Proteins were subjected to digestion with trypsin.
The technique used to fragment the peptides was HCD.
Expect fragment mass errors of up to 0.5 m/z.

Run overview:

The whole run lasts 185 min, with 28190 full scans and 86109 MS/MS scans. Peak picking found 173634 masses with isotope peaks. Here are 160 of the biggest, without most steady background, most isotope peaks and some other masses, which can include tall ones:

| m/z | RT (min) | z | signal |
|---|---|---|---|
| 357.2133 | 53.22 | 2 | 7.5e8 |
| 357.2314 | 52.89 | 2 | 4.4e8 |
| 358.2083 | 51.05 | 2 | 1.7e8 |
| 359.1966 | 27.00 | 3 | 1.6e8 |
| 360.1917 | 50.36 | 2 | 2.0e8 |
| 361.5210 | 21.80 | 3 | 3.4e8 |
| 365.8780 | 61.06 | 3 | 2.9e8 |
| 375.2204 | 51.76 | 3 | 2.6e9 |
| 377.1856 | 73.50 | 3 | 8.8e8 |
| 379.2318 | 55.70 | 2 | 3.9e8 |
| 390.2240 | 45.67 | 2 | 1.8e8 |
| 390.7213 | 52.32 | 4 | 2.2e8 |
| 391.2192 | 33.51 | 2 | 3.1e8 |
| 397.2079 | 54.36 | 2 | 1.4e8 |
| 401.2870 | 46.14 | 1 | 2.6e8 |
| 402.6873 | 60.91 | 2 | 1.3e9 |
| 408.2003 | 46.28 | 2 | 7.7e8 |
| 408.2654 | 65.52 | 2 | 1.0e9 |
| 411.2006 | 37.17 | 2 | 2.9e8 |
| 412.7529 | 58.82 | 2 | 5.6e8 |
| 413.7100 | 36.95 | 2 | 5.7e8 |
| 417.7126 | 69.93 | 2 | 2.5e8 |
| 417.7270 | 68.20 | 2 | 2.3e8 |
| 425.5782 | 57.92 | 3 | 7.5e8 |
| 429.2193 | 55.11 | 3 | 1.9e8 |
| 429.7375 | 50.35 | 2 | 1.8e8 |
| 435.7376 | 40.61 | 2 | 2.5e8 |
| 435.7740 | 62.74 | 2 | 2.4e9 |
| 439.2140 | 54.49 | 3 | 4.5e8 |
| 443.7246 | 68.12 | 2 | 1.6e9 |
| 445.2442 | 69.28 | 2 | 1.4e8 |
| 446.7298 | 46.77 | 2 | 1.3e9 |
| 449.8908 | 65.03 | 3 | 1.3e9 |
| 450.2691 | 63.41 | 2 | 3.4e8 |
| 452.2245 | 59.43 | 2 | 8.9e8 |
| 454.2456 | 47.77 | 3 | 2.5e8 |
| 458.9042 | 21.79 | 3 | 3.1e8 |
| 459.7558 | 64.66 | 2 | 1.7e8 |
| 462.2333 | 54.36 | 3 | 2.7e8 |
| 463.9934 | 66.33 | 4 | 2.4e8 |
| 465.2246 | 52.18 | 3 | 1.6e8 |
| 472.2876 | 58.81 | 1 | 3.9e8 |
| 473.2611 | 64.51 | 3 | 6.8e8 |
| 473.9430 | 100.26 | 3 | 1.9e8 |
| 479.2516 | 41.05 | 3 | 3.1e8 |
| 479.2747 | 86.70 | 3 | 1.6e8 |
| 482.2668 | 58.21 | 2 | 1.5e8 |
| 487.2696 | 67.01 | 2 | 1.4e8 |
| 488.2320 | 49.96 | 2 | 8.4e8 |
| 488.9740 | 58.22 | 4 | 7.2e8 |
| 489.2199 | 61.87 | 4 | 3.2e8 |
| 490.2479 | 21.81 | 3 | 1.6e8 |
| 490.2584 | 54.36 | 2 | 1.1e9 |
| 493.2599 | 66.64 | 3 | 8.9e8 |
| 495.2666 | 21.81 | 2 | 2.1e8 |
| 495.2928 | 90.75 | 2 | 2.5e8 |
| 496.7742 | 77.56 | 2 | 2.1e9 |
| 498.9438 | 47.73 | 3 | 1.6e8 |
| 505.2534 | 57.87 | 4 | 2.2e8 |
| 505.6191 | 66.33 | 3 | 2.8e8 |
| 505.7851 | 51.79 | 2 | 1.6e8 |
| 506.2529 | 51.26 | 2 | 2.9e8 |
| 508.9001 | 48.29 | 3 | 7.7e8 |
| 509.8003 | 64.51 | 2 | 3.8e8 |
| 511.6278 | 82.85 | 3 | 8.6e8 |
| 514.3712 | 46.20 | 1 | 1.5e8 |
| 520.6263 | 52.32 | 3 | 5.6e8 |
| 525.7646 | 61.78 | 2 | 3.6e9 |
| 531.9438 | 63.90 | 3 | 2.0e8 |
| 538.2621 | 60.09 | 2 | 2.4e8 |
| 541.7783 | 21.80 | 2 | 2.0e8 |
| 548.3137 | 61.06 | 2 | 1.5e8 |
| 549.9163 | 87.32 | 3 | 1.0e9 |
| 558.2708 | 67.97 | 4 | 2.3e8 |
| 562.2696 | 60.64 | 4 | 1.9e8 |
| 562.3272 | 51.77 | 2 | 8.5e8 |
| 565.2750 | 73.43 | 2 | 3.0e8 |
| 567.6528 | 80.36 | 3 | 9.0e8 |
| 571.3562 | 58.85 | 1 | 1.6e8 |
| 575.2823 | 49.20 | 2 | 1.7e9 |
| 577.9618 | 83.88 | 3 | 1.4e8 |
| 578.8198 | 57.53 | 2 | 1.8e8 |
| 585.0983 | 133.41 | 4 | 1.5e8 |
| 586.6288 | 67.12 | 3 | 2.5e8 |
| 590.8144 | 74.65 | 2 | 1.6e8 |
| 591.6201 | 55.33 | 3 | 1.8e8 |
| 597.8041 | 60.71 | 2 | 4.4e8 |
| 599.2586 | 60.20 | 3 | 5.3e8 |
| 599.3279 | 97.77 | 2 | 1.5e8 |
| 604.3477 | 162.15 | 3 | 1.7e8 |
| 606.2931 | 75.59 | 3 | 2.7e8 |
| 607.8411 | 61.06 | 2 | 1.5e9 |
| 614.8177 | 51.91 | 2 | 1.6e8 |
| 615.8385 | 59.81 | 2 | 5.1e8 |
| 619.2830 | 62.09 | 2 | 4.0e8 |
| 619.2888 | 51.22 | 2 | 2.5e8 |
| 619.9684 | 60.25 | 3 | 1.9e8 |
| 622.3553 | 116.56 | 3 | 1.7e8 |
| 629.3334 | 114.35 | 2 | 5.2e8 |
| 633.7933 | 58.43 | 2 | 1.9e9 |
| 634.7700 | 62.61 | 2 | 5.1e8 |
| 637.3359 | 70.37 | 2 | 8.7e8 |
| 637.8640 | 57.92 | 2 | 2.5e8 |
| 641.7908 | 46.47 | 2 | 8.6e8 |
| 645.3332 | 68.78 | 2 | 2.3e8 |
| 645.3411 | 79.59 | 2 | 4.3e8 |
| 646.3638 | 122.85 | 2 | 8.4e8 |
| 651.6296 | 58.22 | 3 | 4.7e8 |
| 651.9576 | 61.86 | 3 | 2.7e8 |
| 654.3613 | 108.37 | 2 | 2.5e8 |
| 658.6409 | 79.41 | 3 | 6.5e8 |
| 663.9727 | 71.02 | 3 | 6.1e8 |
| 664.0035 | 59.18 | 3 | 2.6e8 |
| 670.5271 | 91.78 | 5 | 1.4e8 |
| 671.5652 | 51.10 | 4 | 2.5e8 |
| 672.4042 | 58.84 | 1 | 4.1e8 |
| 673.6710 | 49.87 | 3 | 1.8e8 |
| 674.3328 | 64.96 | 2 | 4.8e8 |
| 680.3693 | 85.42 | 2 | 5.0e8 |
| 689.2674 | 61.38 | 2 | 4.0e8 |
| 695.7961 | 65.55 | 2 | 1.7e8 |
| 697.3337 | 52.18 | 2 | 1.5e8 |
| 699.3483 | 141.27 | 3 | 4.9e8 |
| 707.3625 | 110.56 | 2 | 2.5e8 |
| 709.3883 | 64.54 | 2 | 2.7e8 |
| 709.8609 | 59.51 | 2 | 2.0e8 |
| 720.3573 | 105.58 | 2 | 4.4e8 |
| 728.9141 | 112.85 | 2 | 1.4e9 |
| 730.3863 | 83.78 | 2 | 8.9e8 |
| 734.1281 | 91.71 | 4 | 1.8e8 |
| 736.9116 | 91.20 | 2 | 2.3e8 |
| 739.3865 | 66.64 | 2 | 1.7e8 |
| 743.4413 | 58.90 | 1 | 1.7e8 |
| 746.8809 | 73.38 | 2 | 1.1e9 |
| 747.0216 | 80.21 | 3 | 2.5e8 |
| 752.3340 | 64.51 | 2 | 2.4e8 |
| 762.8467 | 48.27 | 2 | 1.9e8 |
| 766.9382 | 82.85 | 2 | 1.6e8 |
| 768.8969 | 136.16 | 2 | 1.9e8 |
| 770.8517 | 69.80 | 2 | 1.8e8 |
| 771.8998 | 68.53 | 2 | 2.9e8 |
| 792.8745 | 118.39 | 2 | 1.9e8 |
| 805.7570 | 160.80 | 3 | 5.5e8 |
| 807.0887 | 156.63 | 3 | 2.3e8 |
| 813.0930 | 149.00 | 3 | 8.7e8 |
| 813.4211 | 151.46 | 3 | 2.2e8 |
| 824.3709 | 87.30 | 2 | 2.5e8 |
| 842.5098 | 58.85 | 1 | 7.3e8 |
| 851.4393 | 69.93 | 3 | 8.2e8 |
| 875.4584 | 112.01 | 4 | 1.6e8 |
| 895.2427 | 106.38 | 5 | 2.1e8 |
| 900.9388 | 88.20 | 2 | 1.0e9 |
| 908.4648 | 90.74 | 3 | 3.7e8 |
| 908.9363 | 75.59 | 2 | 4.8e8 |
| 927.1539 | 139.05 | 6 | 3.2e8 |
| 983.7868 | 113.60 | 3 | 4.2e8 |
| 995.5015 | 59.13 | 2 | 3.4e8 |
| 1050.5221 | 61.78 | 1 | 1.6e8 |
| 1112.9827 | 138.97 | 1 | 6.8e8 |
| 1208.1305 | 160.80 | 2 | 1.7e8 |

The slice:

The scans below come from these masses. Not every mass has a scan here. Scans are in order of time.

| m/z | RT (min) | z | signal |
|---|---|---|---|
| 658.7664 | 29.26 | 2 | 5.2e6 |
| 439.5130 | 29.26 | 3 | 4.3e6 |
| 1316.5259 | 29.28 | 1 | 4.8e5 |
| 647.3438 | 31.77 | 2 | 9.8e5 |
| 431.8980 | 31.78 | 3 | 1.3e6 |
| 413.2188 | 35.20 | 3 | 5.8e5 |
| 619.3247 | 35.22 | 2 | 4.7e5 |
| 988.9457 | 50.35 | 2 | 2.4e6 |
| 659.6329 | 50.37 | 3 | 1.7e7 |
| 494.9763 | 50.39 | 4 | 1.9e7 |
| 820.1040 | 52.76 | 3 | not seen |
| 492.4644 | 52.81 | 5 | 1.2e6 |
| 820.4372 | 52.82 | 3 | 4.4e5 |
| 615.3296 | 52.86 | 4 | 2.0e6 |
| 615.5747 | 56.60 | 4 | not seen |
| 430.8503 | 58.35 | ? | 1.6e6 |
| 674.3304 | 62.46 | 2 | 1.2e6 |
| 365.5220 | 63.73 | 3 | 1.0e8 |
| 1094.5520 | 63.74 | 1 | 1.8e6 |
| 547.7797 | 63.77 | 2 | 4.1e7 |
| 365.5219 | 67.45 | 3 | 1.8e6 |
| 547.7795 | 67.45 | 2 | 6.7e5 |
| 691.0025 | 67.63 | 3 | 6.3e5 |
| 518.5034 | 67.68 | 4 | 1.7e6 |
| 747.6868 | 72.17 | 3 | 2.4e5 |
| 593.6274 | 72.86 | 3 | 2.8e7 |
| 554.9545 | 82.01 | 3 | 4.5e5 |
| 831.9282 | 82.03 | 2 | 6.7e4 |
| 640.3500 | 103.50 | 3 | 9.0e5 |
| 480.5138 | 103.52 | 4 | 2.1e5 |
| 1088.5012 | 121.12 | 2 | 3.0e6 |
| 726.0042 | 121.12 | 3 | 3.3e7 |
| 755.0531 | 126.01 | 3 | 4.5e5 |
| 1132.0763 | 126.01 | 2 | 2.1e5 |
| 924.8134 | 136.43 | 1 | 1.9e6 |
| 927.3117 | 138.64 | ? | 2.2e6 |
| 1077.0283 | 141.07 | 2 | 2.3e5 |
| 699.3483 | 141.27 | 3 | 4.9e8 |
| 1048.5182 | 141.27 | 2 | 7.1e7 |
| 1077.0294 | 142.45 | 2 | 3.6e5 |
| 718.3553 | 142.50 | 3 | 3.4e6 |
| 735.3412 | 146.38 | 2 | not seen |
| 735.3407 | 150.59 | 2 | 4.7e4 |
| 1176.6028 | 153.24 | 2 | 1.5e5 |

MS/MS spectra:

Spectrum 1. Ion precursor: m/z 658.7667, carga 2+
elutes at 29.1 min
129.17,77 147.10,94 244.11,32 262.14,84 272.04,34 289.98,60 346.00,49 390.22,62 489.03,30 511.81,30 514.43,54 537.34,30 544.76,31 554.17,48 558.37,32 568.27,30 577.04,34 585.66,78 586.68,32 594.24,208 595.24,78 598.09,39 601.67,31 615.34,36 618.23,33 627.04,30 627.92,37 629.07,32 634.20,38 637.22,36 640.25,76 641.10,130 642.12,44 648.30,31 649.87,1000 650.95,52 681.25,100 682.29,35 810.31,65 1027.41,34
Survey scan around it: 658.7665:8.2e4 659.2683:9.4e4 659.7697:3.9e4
Peptide candidates:
1) EC(+57.02)GC(+57.02)ESGFKDK [confident]
Marked peaks:
ion	m/z
y1	147.10
y2-H2O	244.11
y2	262.14
b2-H2O	272.04
b2	289.98
y3	390.22
b4-H2O	489.03
y4	537.34
y5	594.24
y5 13C	595.24
b5-H2O	618.23
prec-H2O++	649.87
y6	681.25
y6 13C	682.29
y7	810.31
y9	1027.41

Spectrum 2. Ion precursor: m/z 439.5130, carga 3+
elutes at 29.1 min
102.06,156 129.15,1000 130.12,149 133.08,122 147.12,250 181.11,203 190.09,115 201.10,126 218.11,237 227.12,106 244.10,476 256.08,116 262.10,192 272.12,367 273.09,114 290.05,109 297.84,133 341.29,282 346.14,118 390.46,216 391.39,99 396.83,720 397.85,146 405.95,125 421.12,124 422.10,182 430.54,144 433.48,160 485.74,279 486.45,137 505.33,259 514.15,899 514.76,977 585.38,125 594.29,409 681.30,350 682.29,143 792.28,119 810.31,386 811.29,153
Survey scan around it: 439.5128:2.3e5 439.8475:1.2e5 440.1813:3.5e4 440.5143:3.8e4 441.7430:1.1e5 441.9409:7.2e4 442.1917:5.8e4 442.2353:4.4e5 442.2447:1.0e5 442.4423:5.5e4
Same neutral mass as scan 1, at another charge and at about the same time. Recurring here: that scan's b2, y1, y2, y6 and y7.
Peptide candidates:
1) EC(+57.02)GC(+57.02)ESGFKDK [confident]
Marked peaks:
ion	m/z
a1	102.06
y1-H2O	129.15
y1	147.12
y2-H2O	244.10
y2	262.10
b2-H2O	272.12
b2	290.05
y5++	297.84
y6++	341.29
y10+++ or y7-H2O++	396.83
y7++	405.95
prec-H2O+++	433.48
y8++	485.74
y9-H2O++	505.33
y9++	514.15
y10-H2O++ or b10++	585.38
y5 or y10++	594.29
y6	681.30
y6 13C	682.29
y7	810.31
y7 13C	811.29

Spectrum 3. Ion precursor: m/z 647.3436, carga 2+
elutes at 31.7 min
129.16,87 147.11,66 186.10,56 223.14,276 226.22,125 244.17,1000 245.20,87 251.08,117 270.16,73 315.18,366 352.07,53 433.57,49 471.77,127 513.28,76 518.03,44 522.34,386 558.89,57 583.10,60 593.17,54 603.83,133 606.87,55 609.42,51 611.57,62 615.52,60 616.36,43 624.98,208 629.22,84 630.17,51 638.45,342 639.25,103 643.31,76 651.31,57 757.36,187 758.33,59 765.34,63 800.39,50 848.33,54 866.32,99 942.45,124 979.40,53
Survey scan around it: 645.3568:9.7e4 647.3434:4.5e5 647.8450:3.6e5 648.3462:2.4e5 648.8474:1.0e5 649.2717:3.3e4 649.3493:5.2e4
Peptide candidates:
1) SYTK(+57.02)NNTIAPK [fairly confident]
Marked peaks:
ion	m/z
y1-H2O	129.16
y1	147.11
a2	223.14
y2-H2O	226.22
y2	244.17
b2	251.08
y3	315.18
b3	352.07
y8++	471.77
y9-H2O++	513.28
y9++	522.34
y10++	603.83
prec-H2O++	638.45
y6	643.31
b5	651.31
y7	757.36
y7 13C	758.33
b6	765.34
b7-H2O	848.33
b7	866.32
y8	942.45
b8	979.40

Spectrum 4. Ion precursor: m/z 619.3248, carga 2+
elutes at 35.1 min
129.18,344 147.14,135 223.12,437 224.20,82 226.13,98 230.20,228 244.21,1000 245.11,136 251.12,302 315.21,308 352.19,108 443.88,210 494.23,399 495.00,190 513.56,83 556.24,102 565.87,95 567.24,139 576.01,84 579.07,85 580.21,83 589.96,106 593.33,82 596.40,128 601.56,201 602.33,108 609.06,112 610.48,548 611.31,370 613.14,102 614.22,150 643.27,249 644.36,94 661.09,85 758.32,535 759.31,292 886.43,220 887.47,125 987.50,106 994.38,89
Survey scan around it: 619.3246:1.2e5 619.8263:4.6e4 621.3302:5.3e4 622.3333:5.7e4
Compared with scan 3, the neutral mass is about 56.04 Da lighter. Recurring here: that scan's b2, b3, y1, y2, y3 and y6. Moved by the same mass, divided by the ion's charge: that scan's y8 to 886.43, y8++ to 443.88, y9++ to 494.23, y10++ to 576.01.
Peptide candidates:
1) SYTKN(+0.98)NTIAPK [tentative]
2) SYTKNN(+0.98)TIAPK [doubtful]
Marked peaks under the best match:
ion	m/z
y1-H2O	129.18
y1	147.14
a2	223.12
y2-H2O	226.13
y2	244.21
b2	251.12
y3	315.21
b3	352.19
y8++	443.88
y9++	494.23
y10++	576.01
prec-H2O++	610.48
y6	643.27
y6 13C	644.36
y7	758.32
y7 13C	759.31
y8	886.43
y8 13C	887.47
y9	987.50
b9	994.38

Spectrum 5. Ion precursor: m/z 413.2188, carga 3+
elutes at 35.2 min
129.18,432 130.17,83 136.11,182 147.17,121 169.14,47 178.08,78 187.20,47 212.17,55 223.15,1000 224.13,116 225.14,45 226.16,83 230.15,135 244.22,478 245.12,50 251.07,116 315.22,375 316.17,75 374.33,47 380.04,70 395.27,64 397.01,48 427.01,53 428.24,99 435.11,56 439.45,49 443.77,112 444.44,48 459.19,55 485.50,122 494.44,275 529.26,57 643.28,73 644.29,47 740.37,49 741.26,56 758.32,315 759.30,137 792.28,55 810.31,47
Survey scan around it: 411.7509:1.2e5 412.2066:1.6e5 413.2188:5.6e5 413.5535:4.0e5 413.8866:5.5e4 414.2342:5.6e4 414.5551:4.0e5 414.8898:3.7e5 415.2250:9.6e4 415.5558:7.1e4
Against scan 3, the neutral mass is about 56.04 Da lighter. Recurring here: scan 3's b2, y1, y2 and y3. Moved by the same mass, divided by the ion's charge: scan 3's b7 to 810.31, y8++ to 443.77, y9++ to 494.44.
Peptide candidates:
1) SYTKNN(+0.98)TIAPK [tentative]
2) SYTKN(+0.98)NTIAPK [tentative]
Marked peaks under the best match:
ion	m/z
y1-H2O	129.18
immonium Y	136.11
y1	147.17
a2	223.15
y2-H2O	226.16
y2	244.22
b2	251.07
y3	315.22
y4	428.24
y8++	443.77
y9++	494.44
y5	529.26
y7-H2O	740.37
y7	758.32
y7 13C	759.30
b7-H2O	792.28
b7	810.31

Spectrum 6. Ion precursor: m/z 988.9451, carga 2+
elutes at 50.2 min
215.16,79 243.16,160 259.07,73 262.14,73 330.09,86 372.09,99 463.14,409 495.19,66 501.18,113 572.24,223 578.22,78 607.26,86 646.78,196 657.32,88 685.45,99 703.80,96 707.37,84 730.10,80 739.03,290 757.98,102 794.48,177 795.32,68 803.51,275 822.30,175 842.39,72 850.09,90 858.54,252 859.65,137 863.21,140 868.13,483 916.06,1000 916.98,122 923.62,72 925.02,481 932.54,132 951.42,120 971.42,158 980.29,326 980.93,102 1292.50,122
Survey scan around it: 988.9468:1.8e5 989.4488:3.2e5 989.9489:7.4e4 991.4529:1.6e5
Peptide candidates:
1) LEEEALHEYREDSNDK [confident]
Marked peaks:
ion	m/z
a2	215.16
b2	243.16
y2	262.14
b3	372.09
y4	463.14
b4	501.18
b5	572.24
y5	578.22
y10++	646.78
a6	657.32
b6	685.45
y11++	703.80
y6	707.37
y12++	739.03
b12++	757.98
y13-H2O++ or a7	794.48
y13++	803.51
b7	822.30
b14++	858.54
y7	863.21
y14++	868.13
b15++	916.06
y15++	932.54
b8	951.42
prec-H2O++	980.29
prec-NH3++	980.93
y10	1292.50

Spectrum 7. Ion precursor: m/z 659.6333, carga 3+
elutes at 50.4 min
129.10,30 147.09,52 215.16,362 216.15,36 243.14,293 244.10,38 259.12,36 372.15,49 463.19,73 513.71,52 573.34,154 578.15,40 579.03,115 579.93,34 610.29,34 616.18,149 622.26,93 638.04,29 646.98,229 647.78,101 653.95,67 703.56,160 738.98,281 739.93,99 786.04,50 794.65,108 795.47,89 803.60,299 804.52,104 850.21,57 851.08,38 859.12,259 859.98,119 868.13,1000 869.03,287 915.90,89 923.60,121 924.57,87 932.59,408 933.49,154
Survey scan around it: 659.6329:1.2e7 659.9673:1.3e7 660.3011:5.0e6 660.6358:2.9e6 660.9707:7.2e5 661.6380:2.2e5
The same neutral mass as scan 6, at another charge and at about the same time. Recurring here: that scan's b15++, y4, y10++, y11++, y12++, y13++, y14++ and y15++.
Peptide candidates:
1) LEEEALHEYREDSNDK [confident]
Marked peaks:
ion	m/z
y1-H2O	129.10
y1	147.09
a2	215.16
b2	243.14
b3	372.15
y4	463.19
y8++	513.71
y15+++	622.26
y10++	646.98
prec-H2O+++	653.95
y11++	703.56
y12++	738.98
y13++	803.60
y14++	868.13
b15++	915.90
y15-H2O++	923.60
y15++	932.59

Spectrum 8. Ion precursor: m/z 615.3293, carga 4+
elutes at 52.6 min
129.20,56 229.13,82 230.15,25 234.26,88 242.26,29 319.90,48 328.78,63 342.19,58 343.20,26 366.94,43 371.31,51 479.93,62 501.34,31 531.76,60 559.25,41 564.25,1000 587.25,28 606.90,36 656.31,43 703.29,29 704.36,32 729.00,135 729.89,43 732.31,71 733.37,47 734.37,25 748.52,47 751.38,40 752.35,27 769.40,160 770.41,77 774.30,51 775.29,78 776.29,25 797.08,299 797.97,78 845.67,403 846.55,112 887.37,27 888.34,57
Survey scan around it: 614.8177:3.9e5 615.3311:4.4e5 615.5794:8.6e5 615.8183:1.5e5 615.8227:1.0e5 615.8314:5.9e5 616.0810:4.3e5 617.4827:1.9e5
Peptide candidates:
1) LKESTPIPPAAENKLHPASGADSK [fairly confident]
Marked peaks:
ion	m/z
y2	234.26
b2	242.26
b6++	328.78
b3	371.31
b5	559.25
y6	564.25
b6	656.31
y8	732.31
y15++	748.52
b7-H2O	751.38
b7	769.40
b7 13C	770.41
y16++	797.08
y17++	845.67

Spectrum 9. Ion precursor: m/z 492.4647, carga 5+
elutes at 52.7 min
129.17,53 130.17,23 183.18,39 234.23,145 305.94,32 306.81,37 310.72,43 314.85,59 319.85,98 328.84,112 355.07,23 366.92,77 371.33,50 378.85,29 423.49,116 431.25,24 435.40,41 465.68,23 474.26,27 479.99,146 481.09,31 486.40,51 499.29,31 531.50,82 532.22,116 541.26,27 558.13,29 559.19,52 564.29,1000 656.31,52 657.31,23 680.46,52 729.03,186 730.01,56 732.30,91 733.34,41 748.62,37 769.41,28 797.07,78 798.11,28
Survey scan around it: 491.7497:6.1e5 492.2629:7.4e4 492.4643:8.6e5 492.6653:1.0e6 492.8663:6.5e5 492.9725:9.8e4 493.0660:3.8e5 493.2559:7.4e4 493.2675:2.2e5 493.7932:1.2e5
Same neutral mass as scan 8, in a different charge state and at about the same time. Shared peaks include that scan's b6, b6++, b7, y2, y6, y8, y15++ and y16++.
Peptide candidates:
1) LKESTPIPPAAENKLHPASGADSK [fairly confident]
Marked peaks:
ion	m/z
y1-H2O	129.17
y2	234.23
b6-H2O++	319.85
b6++	328.84
b3	371.33
y16+++ or a5	531.50
b5-H2O	541.26
b5	559.19
y6	564.29
b6	656.31
b6 13C	657.31
y8	732.30
y8 13C	733.34
y15++	748.62
b7	769.41
y16++	797.07

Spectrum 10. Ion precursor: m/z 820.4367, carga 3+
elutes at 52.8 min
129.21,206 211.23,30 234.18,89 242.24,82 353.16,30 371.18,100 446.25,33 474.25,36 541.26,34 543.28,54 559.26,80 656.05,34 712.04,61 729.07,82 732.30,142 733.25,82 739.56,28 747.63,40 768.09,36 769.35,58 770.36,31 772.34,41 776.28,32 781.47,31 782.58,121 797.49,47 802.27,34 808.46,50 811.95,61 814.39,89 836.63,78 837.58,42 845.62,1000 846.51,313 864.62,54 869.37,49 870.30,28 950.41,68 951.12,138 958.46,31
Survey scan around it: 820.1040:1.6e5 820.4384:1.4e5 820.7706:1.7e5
Peptide candidates:
1) LKESTPIPPAAENKLHPASGADSK as its M+1 isotope [fairly confident]
2) LKESTPIPPAAEN(+0.98)KLHPASGADSK [doubtful]
Marked peaks under the best match:
ion	m/z
y2	234.18
b2	242.24
b3-H2O	353.16
b3	371.18
b5-H2O	541.26
b5	559.26
y8	732.30
y8 13C	733.25
b7	769.35
b7 13C	770.36
y23+++	782.58
prec-H2O+++	814.39
y17++	845.62
y9	869.37
y9 13C	870.30
y19++	950.41

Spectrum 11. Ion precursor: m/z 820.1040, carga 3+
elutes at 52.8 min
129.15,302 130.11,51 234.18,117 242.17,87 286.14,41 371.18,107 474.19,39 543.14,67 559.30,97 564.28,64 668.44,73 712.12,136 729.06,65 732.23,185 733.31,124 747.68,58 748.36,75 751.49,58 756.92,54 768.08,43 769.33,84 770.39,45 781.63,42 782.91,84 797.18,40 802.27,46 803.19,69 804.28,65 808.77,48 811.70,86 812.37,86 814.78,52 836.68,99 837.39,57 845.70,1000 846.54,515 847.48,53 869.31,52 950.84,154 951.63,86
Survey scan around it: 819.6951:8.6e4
Same neutral mass as scan 8, at another charge and at about the same time. The peaks in common include scan 8's b5, b7, y2, y6, y8, y15++, y16++ and y17++.
Peptide candidates:
1) LKESTPIPPAAENKLHPASGADSK [fairly confident]
Marked peaks:
ion	m/z
y1-H2O	129.15
y2	234.18
b2	242.17
b3	371.18
b5	559.30
y6	564.28
y13-H2O++	668.44
y8	732.23
y15++	748.36
b7-H2O	751.49
b7	769.33
b7 13C	770.39
y16++	797.18
y17++	845.70
y9	869.31
y19++	950.84

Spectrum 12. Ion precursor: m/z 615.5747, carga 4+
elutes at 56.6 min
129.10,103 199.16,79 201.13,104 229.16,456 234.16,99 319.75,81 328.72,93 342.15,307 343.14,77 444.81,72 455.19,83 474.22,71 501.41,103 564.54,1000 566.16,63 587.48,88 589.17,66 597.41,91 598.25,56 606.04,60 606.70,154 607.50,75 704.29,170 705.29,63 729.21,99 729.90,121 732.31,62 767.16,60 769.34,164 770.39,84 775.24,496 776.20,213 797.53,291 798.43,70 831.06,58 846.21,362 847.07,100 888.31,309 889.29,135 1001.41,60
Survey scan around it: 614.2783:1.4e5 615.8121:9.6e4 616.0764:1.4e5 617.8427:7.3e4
Compared with scan 11, this peptide measures about 0.98 Da heavier. Shared peaks include that scan's b7, y2, y8 and y16++.
Peptide candidates:
1) LKESTPIPPAAEN(+0.98)KLHPASGADSK [leaning]
Marked peaks:
ion	m/z
y1-H2O	129.10
y2	234.16
b6++	328.72
y17+++ or y6	564.54
y14-H2O++ or b21+++	704.29
y8	732.31
b7	769.34
b7 13C	770.39
y16++	797.53
y17++	846.21
y20++	1001.41

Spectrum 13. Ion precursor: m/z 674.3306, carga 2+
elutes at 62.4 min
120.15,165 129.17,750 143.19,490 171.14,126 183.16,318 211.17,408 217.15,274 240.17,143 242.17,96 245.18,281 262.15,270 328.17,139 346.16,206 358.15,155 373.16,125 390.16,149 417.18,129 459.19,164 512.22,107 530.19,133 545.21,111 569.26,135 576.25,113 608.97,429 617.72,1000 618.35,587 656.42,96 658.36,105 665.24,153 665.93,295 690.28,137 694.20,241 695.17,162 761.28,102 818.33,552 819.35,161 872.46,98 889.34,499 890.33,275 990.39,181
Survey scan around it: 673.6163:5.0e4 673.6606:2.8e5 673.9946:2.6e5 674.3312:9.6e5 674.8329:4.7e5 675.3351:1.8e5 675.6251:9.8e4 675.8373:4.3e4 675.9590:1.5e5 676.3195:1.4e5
Peptide candidates:
1) LPFTAGANGEQKD [confident]
Marked peaks:
ion	m/z
immonium F	120.15
a2	183.16
b2	211.17
y2	262.15
b3	358.15
y3-NH3	373.16
y3	390.16
b4	459.19
b5-H2O	512.22
b5	530.19
b6-H2O or y11++	569.26
y5	576.25
y12-H2O++	608.97
y12++	617.72
b7	658.36
prec-H2O++	665.24
y6	690.28
y7	761.28
y8	818.33
y8 13C	819.35
y9	889.34
y9 13C	890.33
y10	990.39

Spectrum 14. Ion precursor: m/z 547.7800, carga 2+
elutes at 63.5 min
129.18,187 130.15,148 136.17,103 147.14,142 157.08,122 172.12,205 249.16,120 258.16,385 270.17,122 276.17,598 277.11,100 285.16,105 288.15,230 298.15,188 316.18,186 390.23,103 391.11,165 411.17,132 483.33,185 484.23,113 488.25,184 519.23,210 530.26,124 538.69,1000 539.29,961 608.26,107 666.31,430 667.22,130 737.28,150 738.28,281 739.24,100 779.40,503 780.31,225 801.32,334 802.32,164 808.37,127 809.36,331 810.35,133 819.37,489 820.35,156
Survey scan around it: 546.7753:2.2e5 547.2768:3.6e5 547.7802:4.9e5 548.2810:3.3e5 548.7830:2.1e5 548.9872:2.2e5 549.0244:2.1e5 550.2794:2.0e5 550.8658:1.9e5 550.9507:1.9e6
Peptide candidates:
1) EWLFKDEK [confident]
Marked peaks:
ion	m/z
y1	147.14
y2-H2O	258.16
y2	276.17
a2	288.15
b2-H2O	298.15
b2	316.18
y6++	390.23
y3	391.11
b3-H2O	411.17
y7++	483.33
y4	519.23
prec-H2O++	538.69
y5	666.31
y5 13C	667.22
y6	779.40
y6 13C	780.31
b6-H2O	801.32
b6	819.37
b6 13C	820.35

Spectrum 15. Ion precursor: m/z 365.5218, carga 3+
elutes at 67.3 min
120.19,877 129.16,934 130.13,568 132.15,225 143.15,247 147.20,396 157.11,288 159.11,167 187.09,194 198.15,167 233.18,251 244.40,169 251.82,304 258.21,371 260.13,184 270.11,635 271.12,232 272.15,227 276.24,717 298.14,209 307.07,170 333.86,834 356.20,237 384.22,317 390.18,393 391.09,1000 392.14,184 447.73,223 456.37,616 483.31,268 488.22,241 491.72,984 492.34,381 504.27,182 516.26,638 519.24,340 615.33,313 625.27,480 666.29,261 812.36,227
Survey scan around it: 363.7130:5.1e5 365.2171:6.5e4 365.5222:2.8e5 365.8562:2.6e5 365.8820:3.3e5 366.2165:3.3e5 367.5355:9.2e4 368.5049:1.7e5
The same neutral mass as scan 14, in a different charge state, but 4 min later. Recurring here: scan 14's y1, y2, y3, y4, y5, y6++ and y7++.
Peptide candidates:
1) EWLFKDEK [confident]
Marked peaks:
ion	m/z
immonium F	120.19
y1-H2O	129.16
y1	147.20
immonium W	159.11
y4++	260.13
y2	276.24
b2-H2O	298.14
y5++	333.86
y6++	390.18
y3	391.09
y3 13C	392.14
y7++	483.31
y4	519.24
y5	666.29

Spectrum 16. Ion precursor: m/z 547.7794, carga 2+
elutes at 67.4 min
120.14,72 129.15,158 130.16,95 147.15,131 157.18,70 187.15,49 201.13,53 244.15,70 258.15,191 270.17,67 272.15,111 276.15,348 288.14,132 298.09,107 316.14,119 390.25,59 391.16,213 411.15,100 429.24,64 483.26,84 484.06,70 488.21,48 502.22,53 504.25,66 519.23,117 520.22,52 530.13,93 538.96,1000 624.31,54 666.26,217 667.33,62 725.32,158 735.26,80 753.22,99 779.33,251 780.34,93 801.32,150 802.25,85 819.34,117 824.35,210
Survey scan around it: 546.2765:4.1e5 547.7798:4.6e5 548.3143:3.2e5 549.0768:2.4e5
The same neutral mass as scan 15, at another charge and at about the same time. The peaks in common include that scan's y1, y2, y3, y4, y5, y6++ and y7++.
Peptide candidates:
1) EWLFKDEK [confident]
Marked peaks:
ion	m/z
immonium F	120.14
y1-H2O	129.15
y1	147.15
y2-H2O	258.15
y2	276.15
a2	288.14
b2-H2O	298.09
b2	316.14
y6++	390.25
y3	391.16
b3-H2O	411.15
b3	429.24
y7++	483.26
y4-NH3	502.22
y4	519.23
y4 13C	520.22
prec-H2O++	538.96
y5	666.26
y5 13C	667.33
y6	779.33
y6 13C	780.34
b6-H2O	801.32
b6-H2O 13C	802.25
b6	819.34

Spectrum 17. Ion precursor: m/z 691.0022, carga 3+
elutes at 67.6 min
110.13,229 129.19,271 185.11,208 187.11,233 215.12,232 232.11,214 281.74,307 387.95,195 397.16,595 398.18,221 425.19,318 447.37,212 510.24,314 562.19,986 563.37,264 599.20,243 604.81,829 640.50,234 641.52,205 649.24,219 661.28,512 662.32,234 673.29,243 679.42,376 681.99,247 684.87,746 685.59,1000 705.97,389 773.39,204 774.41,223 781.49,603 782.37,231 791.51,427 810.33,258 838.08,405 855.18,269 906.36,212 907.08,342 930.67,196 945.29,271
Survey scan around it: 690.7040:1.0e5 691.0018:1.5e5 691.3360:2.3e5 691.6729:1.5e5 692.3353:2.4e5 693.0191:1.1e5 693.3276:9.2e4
Peptide candidates:
1) C(+57.02)VHIWNTQSGNLVHSYR [confident]
Marked peaks:
ion	m/z
immonium H	110.13
a2	232.11
y4++	281.74
y6++ or y10+++	387.95
b3	397.16
b3 13C	398.18
y3	425.19
b4	510.24
y4	562.19
y4 13C	563.37
y15+++	604.81
b11++	649.24
y5	661.28
y5 13C	662.32
prec-H2O+++	684.87
b12++	705.97
y6	774.41
y13++	781.49
b6	810.33
y14++	838.08
y15++	906.36

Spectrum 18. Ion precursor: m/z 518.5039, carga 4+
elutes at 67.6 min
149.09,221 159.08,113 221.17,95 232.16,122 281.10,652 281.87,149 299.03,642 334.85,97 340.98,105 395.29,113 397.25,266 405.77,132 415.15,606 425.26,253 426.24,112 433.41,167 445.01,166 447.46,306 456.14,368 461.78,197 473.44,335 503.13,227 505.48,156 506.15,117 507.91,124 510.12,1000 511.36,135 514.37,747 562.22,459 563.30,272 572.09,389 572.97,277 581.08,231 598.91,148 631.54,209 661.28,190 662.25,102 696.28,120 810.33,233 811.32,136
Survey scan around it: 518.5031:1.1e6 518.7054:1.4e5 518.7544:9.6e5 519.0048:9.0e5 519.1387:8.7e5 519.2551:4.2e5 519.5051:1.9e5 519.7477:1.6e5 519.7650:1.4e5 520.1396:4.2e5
The same neutral mass as scan 17, in a different charge state and at about the same time. Recurring here: scan 17's b4, b6, y3, y4 and y5.
Peptide candidates:
1) C(+57.02)VHIWNTQSGNLVHSYR [confident]
Marked peaks:
ion	m/z
immonium W	159.08
a2	232.16
b6++	405.77
y3	425.26
b7++	456.14
y8++	473.44
y9-H2O++	507.91
b4	510.12
y4	562.22
y10++	581.08
y11++	631.54
y5	661.28
y5 13C	662.25
b5	696.28
b6	810.33
b6 13C	811.32

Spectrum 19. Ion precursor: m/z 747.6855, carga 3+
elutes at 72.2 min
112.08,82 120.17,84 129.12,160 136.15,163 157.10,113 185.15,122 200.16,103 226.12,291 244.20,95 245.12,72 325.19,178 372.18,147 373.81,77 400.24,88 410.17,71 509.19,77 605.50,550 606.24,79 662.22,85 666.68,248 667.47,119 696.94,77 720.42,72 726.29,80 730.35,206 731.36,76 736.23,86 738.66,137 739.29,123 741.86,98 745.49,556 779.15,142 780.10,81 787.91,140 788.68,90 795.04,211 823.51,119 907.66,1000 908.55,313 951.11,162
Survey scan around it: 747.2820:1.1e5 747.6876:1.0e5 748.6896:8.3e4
Peptide candidates:
1) (+42.01)-SNPSPQVPEEEASTSVC(+57.02)RPK [fairly confident]
Marked peaks:
ion	m/z
y1-H2O	129.12
b2-H2O or y2-H2O	226.12
y2	244.20
y6++	373.81
y3	400.24
b4-H2O	410.17
y16+++	605.50
y12++	696.94
b14-H2O++	739.29
prec-H2O+++	741.86
y13++	745.49
y14++	795.04
y16++	907.66
y17++	951.11

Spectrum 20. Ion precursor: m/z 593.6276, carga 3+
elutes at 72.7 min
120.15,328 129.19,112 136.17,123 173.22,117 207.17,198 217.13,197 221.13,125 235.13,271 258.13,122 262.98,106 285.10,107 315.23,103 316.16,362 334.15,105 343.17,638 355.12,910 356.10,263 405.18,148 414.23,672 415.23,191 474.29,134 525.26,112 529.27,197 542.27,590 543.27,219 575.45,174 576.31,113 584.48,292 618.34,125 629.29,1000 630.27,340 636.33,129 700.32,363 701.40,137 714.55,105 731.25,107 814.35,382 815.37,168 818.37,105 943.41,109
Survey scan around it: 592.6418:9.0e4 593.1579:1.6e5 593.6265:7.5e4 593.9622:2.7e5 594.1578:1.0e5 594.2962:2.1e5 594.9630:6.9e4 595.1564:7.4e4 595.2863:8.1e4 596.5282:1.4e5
Peptide candidates:
1) FSVASSGLSENASQAPAR [confident]
Marked peaks:
ion	m/z
immonium F	120.15
a2	207.17
b2-H2O	217.13
b2	235.13
y6++	315.23
b3-H2O	316.16
b3	334.15
y3	343.17
b4	405.18
y4	414.23
y4 13C	415.23
b10-H2O++ or b5-H2O	474.29
y5-NH3	525.26
y5	542.27
y5 13C	543.27
b7-H2O	618.34
y6	629.29
y6 13C	630.27
b7	636.33
y7	700.32
y7 13C	701.40
y15-H2O++	714.55
b8-H2O	731.25
y8	814.35
y8 13C	815.37
b9-H2O	818.37
y9	943.41

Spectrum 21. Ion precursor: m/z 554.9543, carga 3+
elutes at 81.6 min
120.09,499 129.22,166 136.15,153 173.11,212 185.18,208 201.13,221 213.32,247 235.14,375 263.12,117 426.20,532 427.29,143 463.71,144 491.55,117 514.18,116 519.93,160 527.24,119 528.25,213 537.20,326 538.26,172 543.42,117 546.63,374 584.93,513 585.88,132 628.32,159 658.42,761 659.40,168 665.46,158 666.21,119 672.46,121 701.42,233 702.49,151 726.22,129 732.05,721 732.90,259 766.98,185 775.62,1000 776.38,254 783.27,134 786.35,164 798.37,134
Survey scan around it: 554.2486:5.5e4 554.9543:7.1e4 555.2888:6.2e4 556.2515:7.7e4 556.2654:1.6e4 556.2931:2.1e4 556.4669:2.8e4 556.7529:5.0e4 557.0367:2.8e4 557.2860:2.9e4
Peptide candidates:
1) ISFFLEKENEPPGR [confident]
Marked peaks:
ion	m/z
immonium F	120.09
a2	173.11
b2	201.13
y4	426.20
y4 13C	427.29
y8++	463.71
y9++	528.25
y10++	584.93
y11++	658.42
y12++	732.05
y13++	775.62
y7	798.37

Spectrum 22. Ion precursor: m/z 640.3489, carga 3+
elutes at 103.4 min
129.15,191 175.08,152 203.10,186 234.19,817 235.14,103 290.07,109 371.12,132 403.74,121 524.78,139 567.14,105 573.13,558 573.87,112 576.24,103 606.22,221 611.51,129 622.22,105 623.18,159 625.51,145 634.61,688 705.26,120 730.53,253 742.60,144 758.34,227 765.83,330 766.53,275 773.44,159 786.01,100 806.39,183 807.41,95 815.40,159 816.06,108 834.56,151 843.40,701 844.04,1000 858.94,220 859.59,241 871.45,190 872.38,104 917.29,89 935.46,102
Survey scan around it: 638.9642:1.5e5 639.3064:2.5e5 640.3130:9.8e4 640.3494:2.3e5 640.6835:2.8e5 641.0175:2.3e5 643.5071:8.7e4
Peptide candidates:
1) SDSVAK(+57.02)LILETVKEDSK [leaning]
Marked peaks:
ion	m/z
y1-H2O	129.15
a2 or y3++	175.08
b2	203.10
y2	234.19
b3	290.07
b4-H2O	371.12
y7++	403.74
y9++	524.78
y15+++	573.13
y5	606.22
y16+++	611.51
prec-H2O+++	634.61
y6	705.26
y12++	730.53
b7	758.34
y13++	765.83
b14++	786.01
y7	806.39
y7 13C	807.41
y14++	815.40
b15-H2O++	834.56
b15++	843.40
y15++	858.94
b8	871.45
b8 13C	872.38
y8	935.46

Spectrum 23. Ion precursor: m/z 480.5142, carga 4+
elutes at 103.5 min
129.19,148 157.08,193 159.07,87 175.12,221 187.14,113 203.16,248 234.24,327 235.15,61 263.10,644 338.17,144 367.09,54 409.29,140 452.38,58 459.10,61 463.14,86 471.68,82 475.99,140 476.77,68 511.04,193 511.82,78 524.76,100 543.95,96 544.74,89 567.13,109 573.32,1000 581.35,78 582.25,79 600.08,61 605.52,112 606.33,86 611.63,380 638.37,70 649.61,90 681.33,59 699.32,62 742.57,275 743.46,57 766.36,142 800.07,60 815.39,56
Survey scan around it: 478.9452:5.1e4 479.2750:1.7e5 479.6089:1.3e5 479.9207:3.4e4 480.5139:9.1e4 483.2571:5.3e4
Peptide candidates:
1) SDSVAK(+57.02)LILETVKEDSK [leaning]
Marked peaks:
ion	m/z
y1-H2O	129.19
a2 or y3++	175.12
b2	203.16
y2	234.24
y13+++	511.04
y9++ or b14+++	524.76
y15+++	573.32
y10++	581.35
y16+++	611.63
y13++	766.36

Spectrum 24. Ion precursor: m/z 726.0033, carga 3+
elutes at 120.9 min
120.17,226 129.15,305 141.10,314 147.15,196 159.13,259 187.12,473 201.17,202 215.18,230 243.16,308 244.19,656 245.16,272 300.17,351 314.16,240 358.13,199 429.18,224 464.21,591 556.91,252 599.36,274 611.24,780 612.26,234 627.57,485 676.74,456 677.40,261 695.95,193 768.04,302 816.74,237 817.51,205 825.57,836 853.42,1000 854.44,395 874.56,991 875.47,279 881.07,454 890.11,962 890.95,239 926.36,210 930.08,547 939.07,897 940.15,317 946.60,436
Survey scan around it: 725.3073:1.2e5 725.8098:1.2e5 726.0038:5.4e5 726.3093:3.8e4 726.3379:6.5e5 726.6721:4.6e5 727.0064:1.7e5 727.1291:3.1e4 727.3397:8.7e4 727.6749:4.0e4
Peptide candidates:
1) ADIEDELDKT(+79.97)IELFSTEK [fairly confident]
Marked peaks:
ion	m/z
immonium F	120.17
y1-H2O	129.15
y1	147.15
a2	159.13
b2	187.12
b4++	215.18
b3	300.17
b4	429.18
y4	464.21
b10-H3PO4++	556.91
y5	611.24
y5 13C	612.26
y11++	695.95
y13-H3PO4++	768.04
y13++	816.74
y14-H3PO4++	825.57
y7	853.42
y7 13C	854.44
y14++	874.56
y15-H3PO4++	890.11
y15++	939.07
y16-H3PO4++	946.60

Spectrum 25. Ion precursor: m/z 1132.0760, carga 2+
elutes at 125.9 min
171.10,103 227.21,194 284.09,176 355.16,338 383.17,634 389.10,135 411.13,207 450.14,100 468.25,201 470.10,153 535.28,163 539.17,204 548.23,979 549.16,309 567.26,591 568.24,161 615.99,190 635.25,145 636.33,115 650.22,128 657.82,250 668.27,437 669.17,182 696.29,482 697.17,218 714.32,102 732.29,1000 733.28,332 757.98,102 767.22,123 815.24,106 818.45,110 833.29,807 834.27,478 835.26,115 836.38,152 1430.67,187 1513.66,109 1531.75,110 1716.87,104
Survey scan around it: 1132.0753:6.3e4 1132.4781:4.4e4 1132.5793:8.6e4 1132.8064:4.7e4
Peptide candidates:
1) VDALHC(+57.02)PPAAVVTVTPSPEGVF [fairly confident]
Marked peaks:
ion	m/z
y5	548.23
y5 13C	549.16
b12++	615.99
y6	635.25
a6	668.27
b6	696.29
b6 13C	697.17
y7-H2O	714.32
y7	732.29
y7 13C	733.28
y8-H2O or b16++	815.24
y8	833.29
y8 13C	834.27
b14	1430.67
b15-H2O	1513.66
b15	1531.75

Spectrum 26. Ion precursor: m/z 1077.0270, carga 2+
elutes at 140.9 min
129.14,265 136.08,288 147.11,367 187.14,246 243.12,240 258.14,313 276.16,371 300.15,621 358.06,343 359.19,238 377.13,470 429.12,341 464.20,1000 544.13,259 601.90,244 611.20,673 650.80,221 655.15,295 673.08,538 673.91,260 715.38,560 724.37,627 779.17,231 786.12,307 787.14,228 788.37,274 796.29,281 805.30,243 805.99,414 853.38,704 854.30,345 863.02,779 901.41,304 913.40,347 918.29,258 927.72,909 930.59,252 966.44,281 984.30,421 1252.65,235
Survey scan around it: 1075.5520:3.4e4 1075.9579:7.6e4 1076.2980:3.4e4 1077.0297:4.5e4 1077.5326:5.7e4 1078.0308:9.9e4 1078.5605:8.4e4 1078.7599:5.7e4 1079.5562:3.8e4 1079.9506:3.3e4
Relative to scan 24, the neutral mass is about 22.95 Da lighter. Recurring here: that scan's b2, b3, b4, y1, y4, y5 and y7. Moved by the same mass, divided by the ion's charge: scan 24's y13++ to 805.30, y14++ to 863.02, y15++ to 927.72.
Peptide candidates:
1) ADIEDELDK(+57.02)TIELFSTEK [leaning]
Marked peaks:
ion	m/z
y1-H2O	129.14
y1	147.11
b2	187.14
y2-H2O	258.14
y2	276.16
b3	300.15
y3	377.13
b4	429.12
y4	464.20
b5	544.13
y5	611.20
b11++	650.80
b6-H2O	655.15
b6	673.08
b6 13C	673.91
b12++	715.38
y6	724.37
y13-H2O++	796.29
y13++	805.30
y7	853.38
y7 13C	854.30
y14++	863.02
b8	901.41
y15++	927.72
b16-H2O++	930.59
y8	966.44
y16++	984.30
y10	1252.65

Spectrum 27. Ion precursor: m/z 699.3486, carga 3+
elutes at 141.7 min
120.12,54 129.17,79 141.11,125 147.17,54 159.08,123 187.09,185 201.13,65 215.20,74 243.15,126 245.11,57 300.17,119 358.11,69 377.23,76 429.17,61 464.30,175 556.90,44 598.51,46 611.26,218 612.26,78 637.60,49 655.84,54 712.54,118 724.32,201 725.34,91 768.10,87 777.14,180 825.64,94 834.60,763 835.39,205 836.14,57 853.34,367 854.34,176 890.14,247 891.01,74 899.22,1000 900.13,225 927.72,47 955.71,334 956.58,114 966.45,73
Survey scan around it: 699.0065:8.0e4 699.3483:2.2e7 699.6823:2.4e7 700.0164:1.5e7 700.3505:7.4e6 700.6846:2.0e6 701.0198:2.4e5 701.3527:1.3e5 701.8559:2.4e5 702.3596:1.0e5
Relative to scan 24, the neutral mass is about 79.96 Da lighter. The peaks in common include scan 24's b2, b3, b4, y1, y4, y5 and y7. Moved by the same mass, divided by the ion's charge: that scan's y11++ to 655.84, y13++ to 777.14, y14++ to 834.60, y15++ to 899.22.
Peptide candidates:
1) ADIEDELDKTIELFSTEK [confident]
Marked peaks:
ion	m/z
immonium F	120.12
y1-H2O	129.17
y1	147.17
a2	159.08
b2	187.09
b3	300.17
y3	377.23
b4	429.17
y4	464.30
y10++	598.51
y5	611.26
y5 13C	612.26
y11++	655.84
y12++	712.54
y6	724.32
y6 13C	725.34
y13-H2O++	768.10
y13++	777.14
y14-H2O++	825.64
y14++	834.60
y7	853.34
y7 13C	854.34
y15-H2O++	890.14
y15++	899.22
y16++	955.71

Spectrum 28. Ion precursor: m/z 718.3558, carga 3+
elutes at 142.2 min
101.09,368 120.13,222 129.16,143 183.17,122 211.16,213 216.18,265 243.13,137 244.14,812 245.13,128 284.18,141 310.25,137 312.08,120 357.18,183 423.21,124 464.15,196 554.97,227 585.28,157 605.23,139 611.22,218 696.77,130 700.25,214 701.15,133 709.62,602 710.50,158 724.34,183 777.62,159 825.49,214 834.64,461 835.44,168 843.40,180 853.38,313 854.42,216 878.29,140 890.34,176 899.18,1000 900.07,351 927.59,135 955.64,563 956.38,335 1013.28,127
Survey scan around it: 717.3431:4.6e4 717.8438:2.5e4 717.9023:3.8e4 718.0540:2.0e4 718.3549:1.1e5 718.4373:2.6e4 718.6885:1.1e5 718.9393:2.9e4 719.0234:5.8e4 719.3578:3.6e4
Relative to scan 27, this peptide measures about 57.02 Da heavier. Shared peaks include that scan's y4, y5, y6, y7, y14++, y15++ and y16++. Shifted by that mass: that scan's b2 to 244.14, b3 to 357.18.
Peptide candidates:
1) (+57.02)-ADIEDELDKTIELFSTEK [tentative]
2) AD(+57.02)IEDELDKTIELFSTEK [doubtful]
Marked peaks under the best match:
ion	m/z
a1	101.09
immonium F	120.13
b1 or y1-H2O	129.16
b2	244.14
b3	357.18
y4	464.15
b10-H2O++	585.28
y5	611.22
y6	724.34
y14-H2O++	825.49
y14++	834.64
b7	843.40
y7	853.38
y7 13C	854.42
y15++	899.18
y16++	955.64
y17++	1013.28

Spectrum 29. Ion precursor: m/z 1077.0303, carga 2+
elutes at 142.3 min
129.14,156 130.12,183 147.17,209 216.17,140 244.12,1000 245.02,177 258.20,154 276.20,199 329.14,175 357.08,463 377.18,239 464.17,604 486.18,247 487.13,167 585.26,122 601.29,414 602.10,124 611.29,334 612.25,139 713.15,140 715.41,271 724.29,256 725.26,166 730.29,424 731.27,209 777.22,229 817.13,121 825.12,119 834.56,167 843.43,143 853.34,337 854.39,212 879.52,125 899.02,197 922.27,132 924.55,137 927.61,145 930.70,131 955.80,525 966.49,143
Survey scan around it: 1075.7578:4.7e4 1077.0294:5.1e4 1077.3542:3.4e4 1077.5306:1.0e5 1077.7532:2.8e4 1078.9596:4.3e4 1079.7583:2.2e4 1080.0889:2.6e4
Against scan 27, this peptide measures about 57.02 Da heavier. Recurring here: scan 27's y4, y5, y6, y7, y13++, y14++, y15++ and y16++. Shifted by that mass: scan 27's b2 to 244.12, b3 to 357.08, b4 to 486.18.
Peptide candidates:
1) (+57.02)-ADIEDELDKTIELFSTEK [fairly confident]
Marked peaks:
ion	m/z
b1 or y1-H2O	129.14
y1-NH3	130.12
y1	147.17
a2	216.17
b2	244.12
y2-H2O	258.20
y2	276.20
a3	329.14
b3	357.08
y3	377.18
y4	464.17
b4	486.18
b5	601.29
b5 13C	602.10
y5	611.29
y5 13C	612.25
b12++	715.41
y6	724.29
b6	730.29
b6 13C	731.27
y13++	777.22
y14++	834.56
b7	843.43
y7	853.34
y7 13C	854.39
y15++	899.02
y16++	955.80
y8	966.49

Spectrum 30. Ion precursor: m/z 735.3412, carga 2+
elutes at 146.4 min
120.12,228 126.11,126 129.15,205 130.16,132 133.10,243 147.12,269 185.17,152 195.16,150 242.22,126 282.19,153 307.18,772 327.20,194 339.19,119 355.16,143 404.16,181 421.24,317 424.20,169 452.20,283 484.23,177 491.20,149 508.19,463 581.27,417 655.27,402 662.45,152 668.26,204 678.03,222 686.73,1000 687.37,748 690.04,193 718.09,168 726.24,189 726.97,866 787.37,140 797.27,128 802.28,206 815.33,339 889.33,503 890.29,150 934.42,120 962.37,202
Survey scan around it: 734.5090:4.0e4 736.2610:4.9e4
Peptide candidates:
1) PPSGLESFFSNC(+57.02)K [confident]
Marked peaks:
ion	m/z
immonium F	120.12
y1-H2O	129.15
y1	147.12
b2	195.16
b3	282.19
y2	307.18
b4	339.19
y3-NH3	404.16
y3	421.24
a5	424.20
b5	452.20
y4-NH3	491.20
y4	508.19
b6	581.27
y5	655.27
b7	668.26
y12++	686.73
prec-H2O++	726.24
a8	787.37
b8-H2O	797.27
y6	802.28
b8	815.33
y7	889.33
y7 13C	890.29
a9	934.42
b9	962.37

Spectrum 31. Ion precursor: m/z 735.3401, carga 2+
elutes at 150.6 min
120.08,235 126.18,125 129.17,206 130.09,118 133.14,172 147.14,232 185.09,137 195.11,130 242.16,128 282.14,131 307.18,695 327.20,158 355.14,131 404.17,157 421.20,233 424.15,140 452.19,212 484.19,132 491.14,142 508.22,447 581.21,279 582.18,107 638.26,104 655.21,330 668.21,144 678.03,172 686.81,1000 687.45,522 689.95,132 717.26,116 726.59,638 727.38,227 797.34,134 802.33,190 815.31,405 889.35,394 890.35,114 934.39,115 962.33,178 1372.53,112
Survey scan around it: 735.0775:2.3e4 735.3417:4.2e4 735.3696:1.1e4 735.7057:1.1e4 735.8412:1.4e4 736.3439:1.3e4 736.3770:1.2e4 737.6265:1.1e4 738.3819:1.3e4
The same precursor as scan 30, but 4 min later. Recurring here: scan 30's y1, y2, y3, y4, y5, y6, y7 and y12++.
Peptide candidates:
1) PPSGLESFFSNC(+57.02)K [confident]
Marked peaks:
ion	m/z
immonium F	120.08
y1	147.14
b2	195.11
b3	282.14
y2	307.18
y3-NH3	404.17
y3	421.20
a5	424.15
b5	452.19
y4-NH3	491.14
y4	508.22
b6	581.21
b6 13C	582.18
y5-NH3 or y11++	638.26
y5	655.21
b7	668.21
y12++	686.81
prec-H2O++	726.59
b8-H2O	797.34
y6	802.33
b8	815.31
y7	889.35
y7 13C	890.35
a9	934.39
b9	962.33
y12	1372.53

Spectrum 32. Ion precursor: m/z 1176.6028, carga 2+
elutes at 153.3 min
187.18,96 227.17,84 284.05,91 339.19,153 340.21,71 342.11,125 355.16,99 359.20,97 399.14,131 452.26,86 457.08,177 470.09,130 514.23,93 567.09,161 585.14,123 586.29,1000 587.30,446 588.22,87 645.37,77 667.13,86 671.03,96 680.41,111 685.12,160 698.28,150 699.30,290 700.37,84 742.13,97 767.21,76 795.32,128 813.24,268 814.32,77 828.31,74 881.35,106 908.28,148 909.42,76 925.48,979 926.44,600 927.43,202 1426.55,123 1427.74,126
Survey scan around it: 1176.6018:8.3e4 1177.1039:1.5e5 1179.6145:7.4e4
Peptide candidates:
1) AGPEDDLDLGPFSLPELPLQTK [confident]
Marked peaks:
ion	m/z
b4	355.16
y3-NH3	359.20
b5-H2O	452.26
b5	470.09
b6-H2O	567.09
b6	585.14
y5	586.29
y5 13C	587.30
b7	698.28
y6	699.30
y6 13C	700.37
b8-H2O	795.32
b8	813.24
b8 13C	814.32
y7	828.31
b9-H2O	908.28
b9-H2O 13C	909.42
y8	925.48
b14	1427.74

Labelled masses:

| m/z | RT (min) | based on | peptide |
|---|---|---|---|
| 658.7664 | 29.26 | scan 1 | EC(+57.02)GC(+57.02)ESGFKDK |
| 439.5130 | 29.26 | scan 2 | EC(+57.02)GC(+57.02)ESGFKDK |
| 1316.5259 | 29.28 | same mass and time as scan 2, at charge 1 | EC(+57.02)GC(+57.02)ESGFKDK |
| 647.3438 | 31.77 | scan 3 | SYTK(+57.02)NNTIAPK |
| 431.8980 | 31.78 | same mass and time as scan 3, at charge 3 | SYTK(+57.02)NNTIAPK |
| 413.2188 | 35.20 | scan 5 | SYTKNN(+0.98)TIAPK (site uncertain) |
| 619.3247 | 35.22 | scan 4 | SYTKN(+0.98)NTIAPK (site uncertain) |
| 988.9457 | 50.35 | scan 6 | LEEEALHEYREDSNDK |
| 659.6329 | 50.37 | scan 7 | LEEEALHEYREDSNDK |
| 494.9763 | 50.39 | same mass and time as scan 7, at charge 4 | LEEEALHEYREDSNDK |
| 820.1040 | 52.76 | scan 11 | LKESTPIPPAAENKLHPASGADSK |
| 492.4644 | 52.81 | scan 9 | LKESTPIPPAAENKLHPASGADSK |
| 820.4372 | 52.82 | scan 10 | LKESTPIPPAAENKLHPASGADSK as its M+1 isotope |
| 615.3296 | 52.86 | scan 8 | LKESTPIPPAAENKLHPASGADSK |
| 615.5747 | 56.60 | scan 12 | LKESTPIPPAAEN(+0.98)KLHPASGADSK (uncertain) |
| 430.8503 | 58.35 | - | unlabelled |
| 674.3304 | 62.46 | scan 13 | LPFTAGANGEQKD |
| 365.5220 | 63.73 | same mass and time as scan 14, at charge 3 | EWLFKDEK |
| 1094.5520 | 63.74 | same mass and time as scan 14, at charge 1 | EWLFKDEK |
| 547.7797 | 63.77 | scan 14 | EWLFKDEK |
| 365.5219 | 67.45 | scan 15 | EWLFKDEK |
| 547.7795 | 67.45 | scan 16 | EWLFKDEK |
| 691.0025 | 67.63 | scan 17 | C(+57.02)VHIWNTQSGNLVHSYR |
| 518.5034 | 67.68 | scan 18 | C(+57.02)VHIWNTQSGNLVHSYR |
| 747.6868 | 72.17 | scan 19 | (+42.01)-SNPSPQVPEEEASTSVC(+57.02)RPK |
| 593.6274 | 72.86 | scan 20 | FSVASSGLSENASQAPAR |
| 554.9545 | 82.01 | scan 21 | ISFFLEKENEPPGR |
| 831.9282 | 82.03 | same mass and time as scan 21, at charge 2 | ISFFLEKENEPPGR |
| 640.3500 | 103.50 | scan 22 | SDSVAK(+57.02)LILETVKEDSK (uncertain) |
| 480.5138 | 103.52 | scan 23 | SDSVAK(+57.02)LILETVKEDSK (uncertain) |
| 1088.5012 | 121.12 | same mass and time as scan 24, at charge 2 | ADIEDELDKT(+79.97)IELFSTEK |
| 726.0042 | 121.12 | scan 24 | ADIEDELDKT(+79.97)IELFSTEK |
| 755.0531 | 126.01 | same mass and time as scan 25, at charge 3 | VDALHC(+57.02)PPAAVVTVTPSPEGVF |
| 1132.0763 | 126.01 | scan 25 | VDALHC(+57.02)PPAAVVTVTPSPEGVF |
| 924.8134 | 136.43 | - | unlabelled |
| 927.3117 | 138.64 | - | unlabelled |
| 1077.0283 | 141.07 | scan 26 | ADIEDELDK(+57.02)TIELFSTEK (uncertain) |
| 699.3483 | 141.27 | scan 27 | ADIEDELDKTIELFSTEK |
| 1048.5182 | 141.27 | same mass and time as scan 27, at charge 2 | ADIEDELDKTIELFSTEK |
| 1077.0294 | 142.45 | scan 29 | (+57.02)-ADIEDELDKTIELFSTEK |
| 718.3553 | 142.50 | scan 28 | (+57.02)-ADIEDELDKTIELFSTEK (site uncertain) |
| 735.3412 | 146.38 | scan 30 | PPSGLESFFSNC(+57.02)K |
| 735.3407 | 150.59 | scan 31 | PPSGLESFFSNC(+57.02)K |
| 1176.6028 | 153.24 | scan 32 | AGPEDDLDLGPFSLPELPLQTK |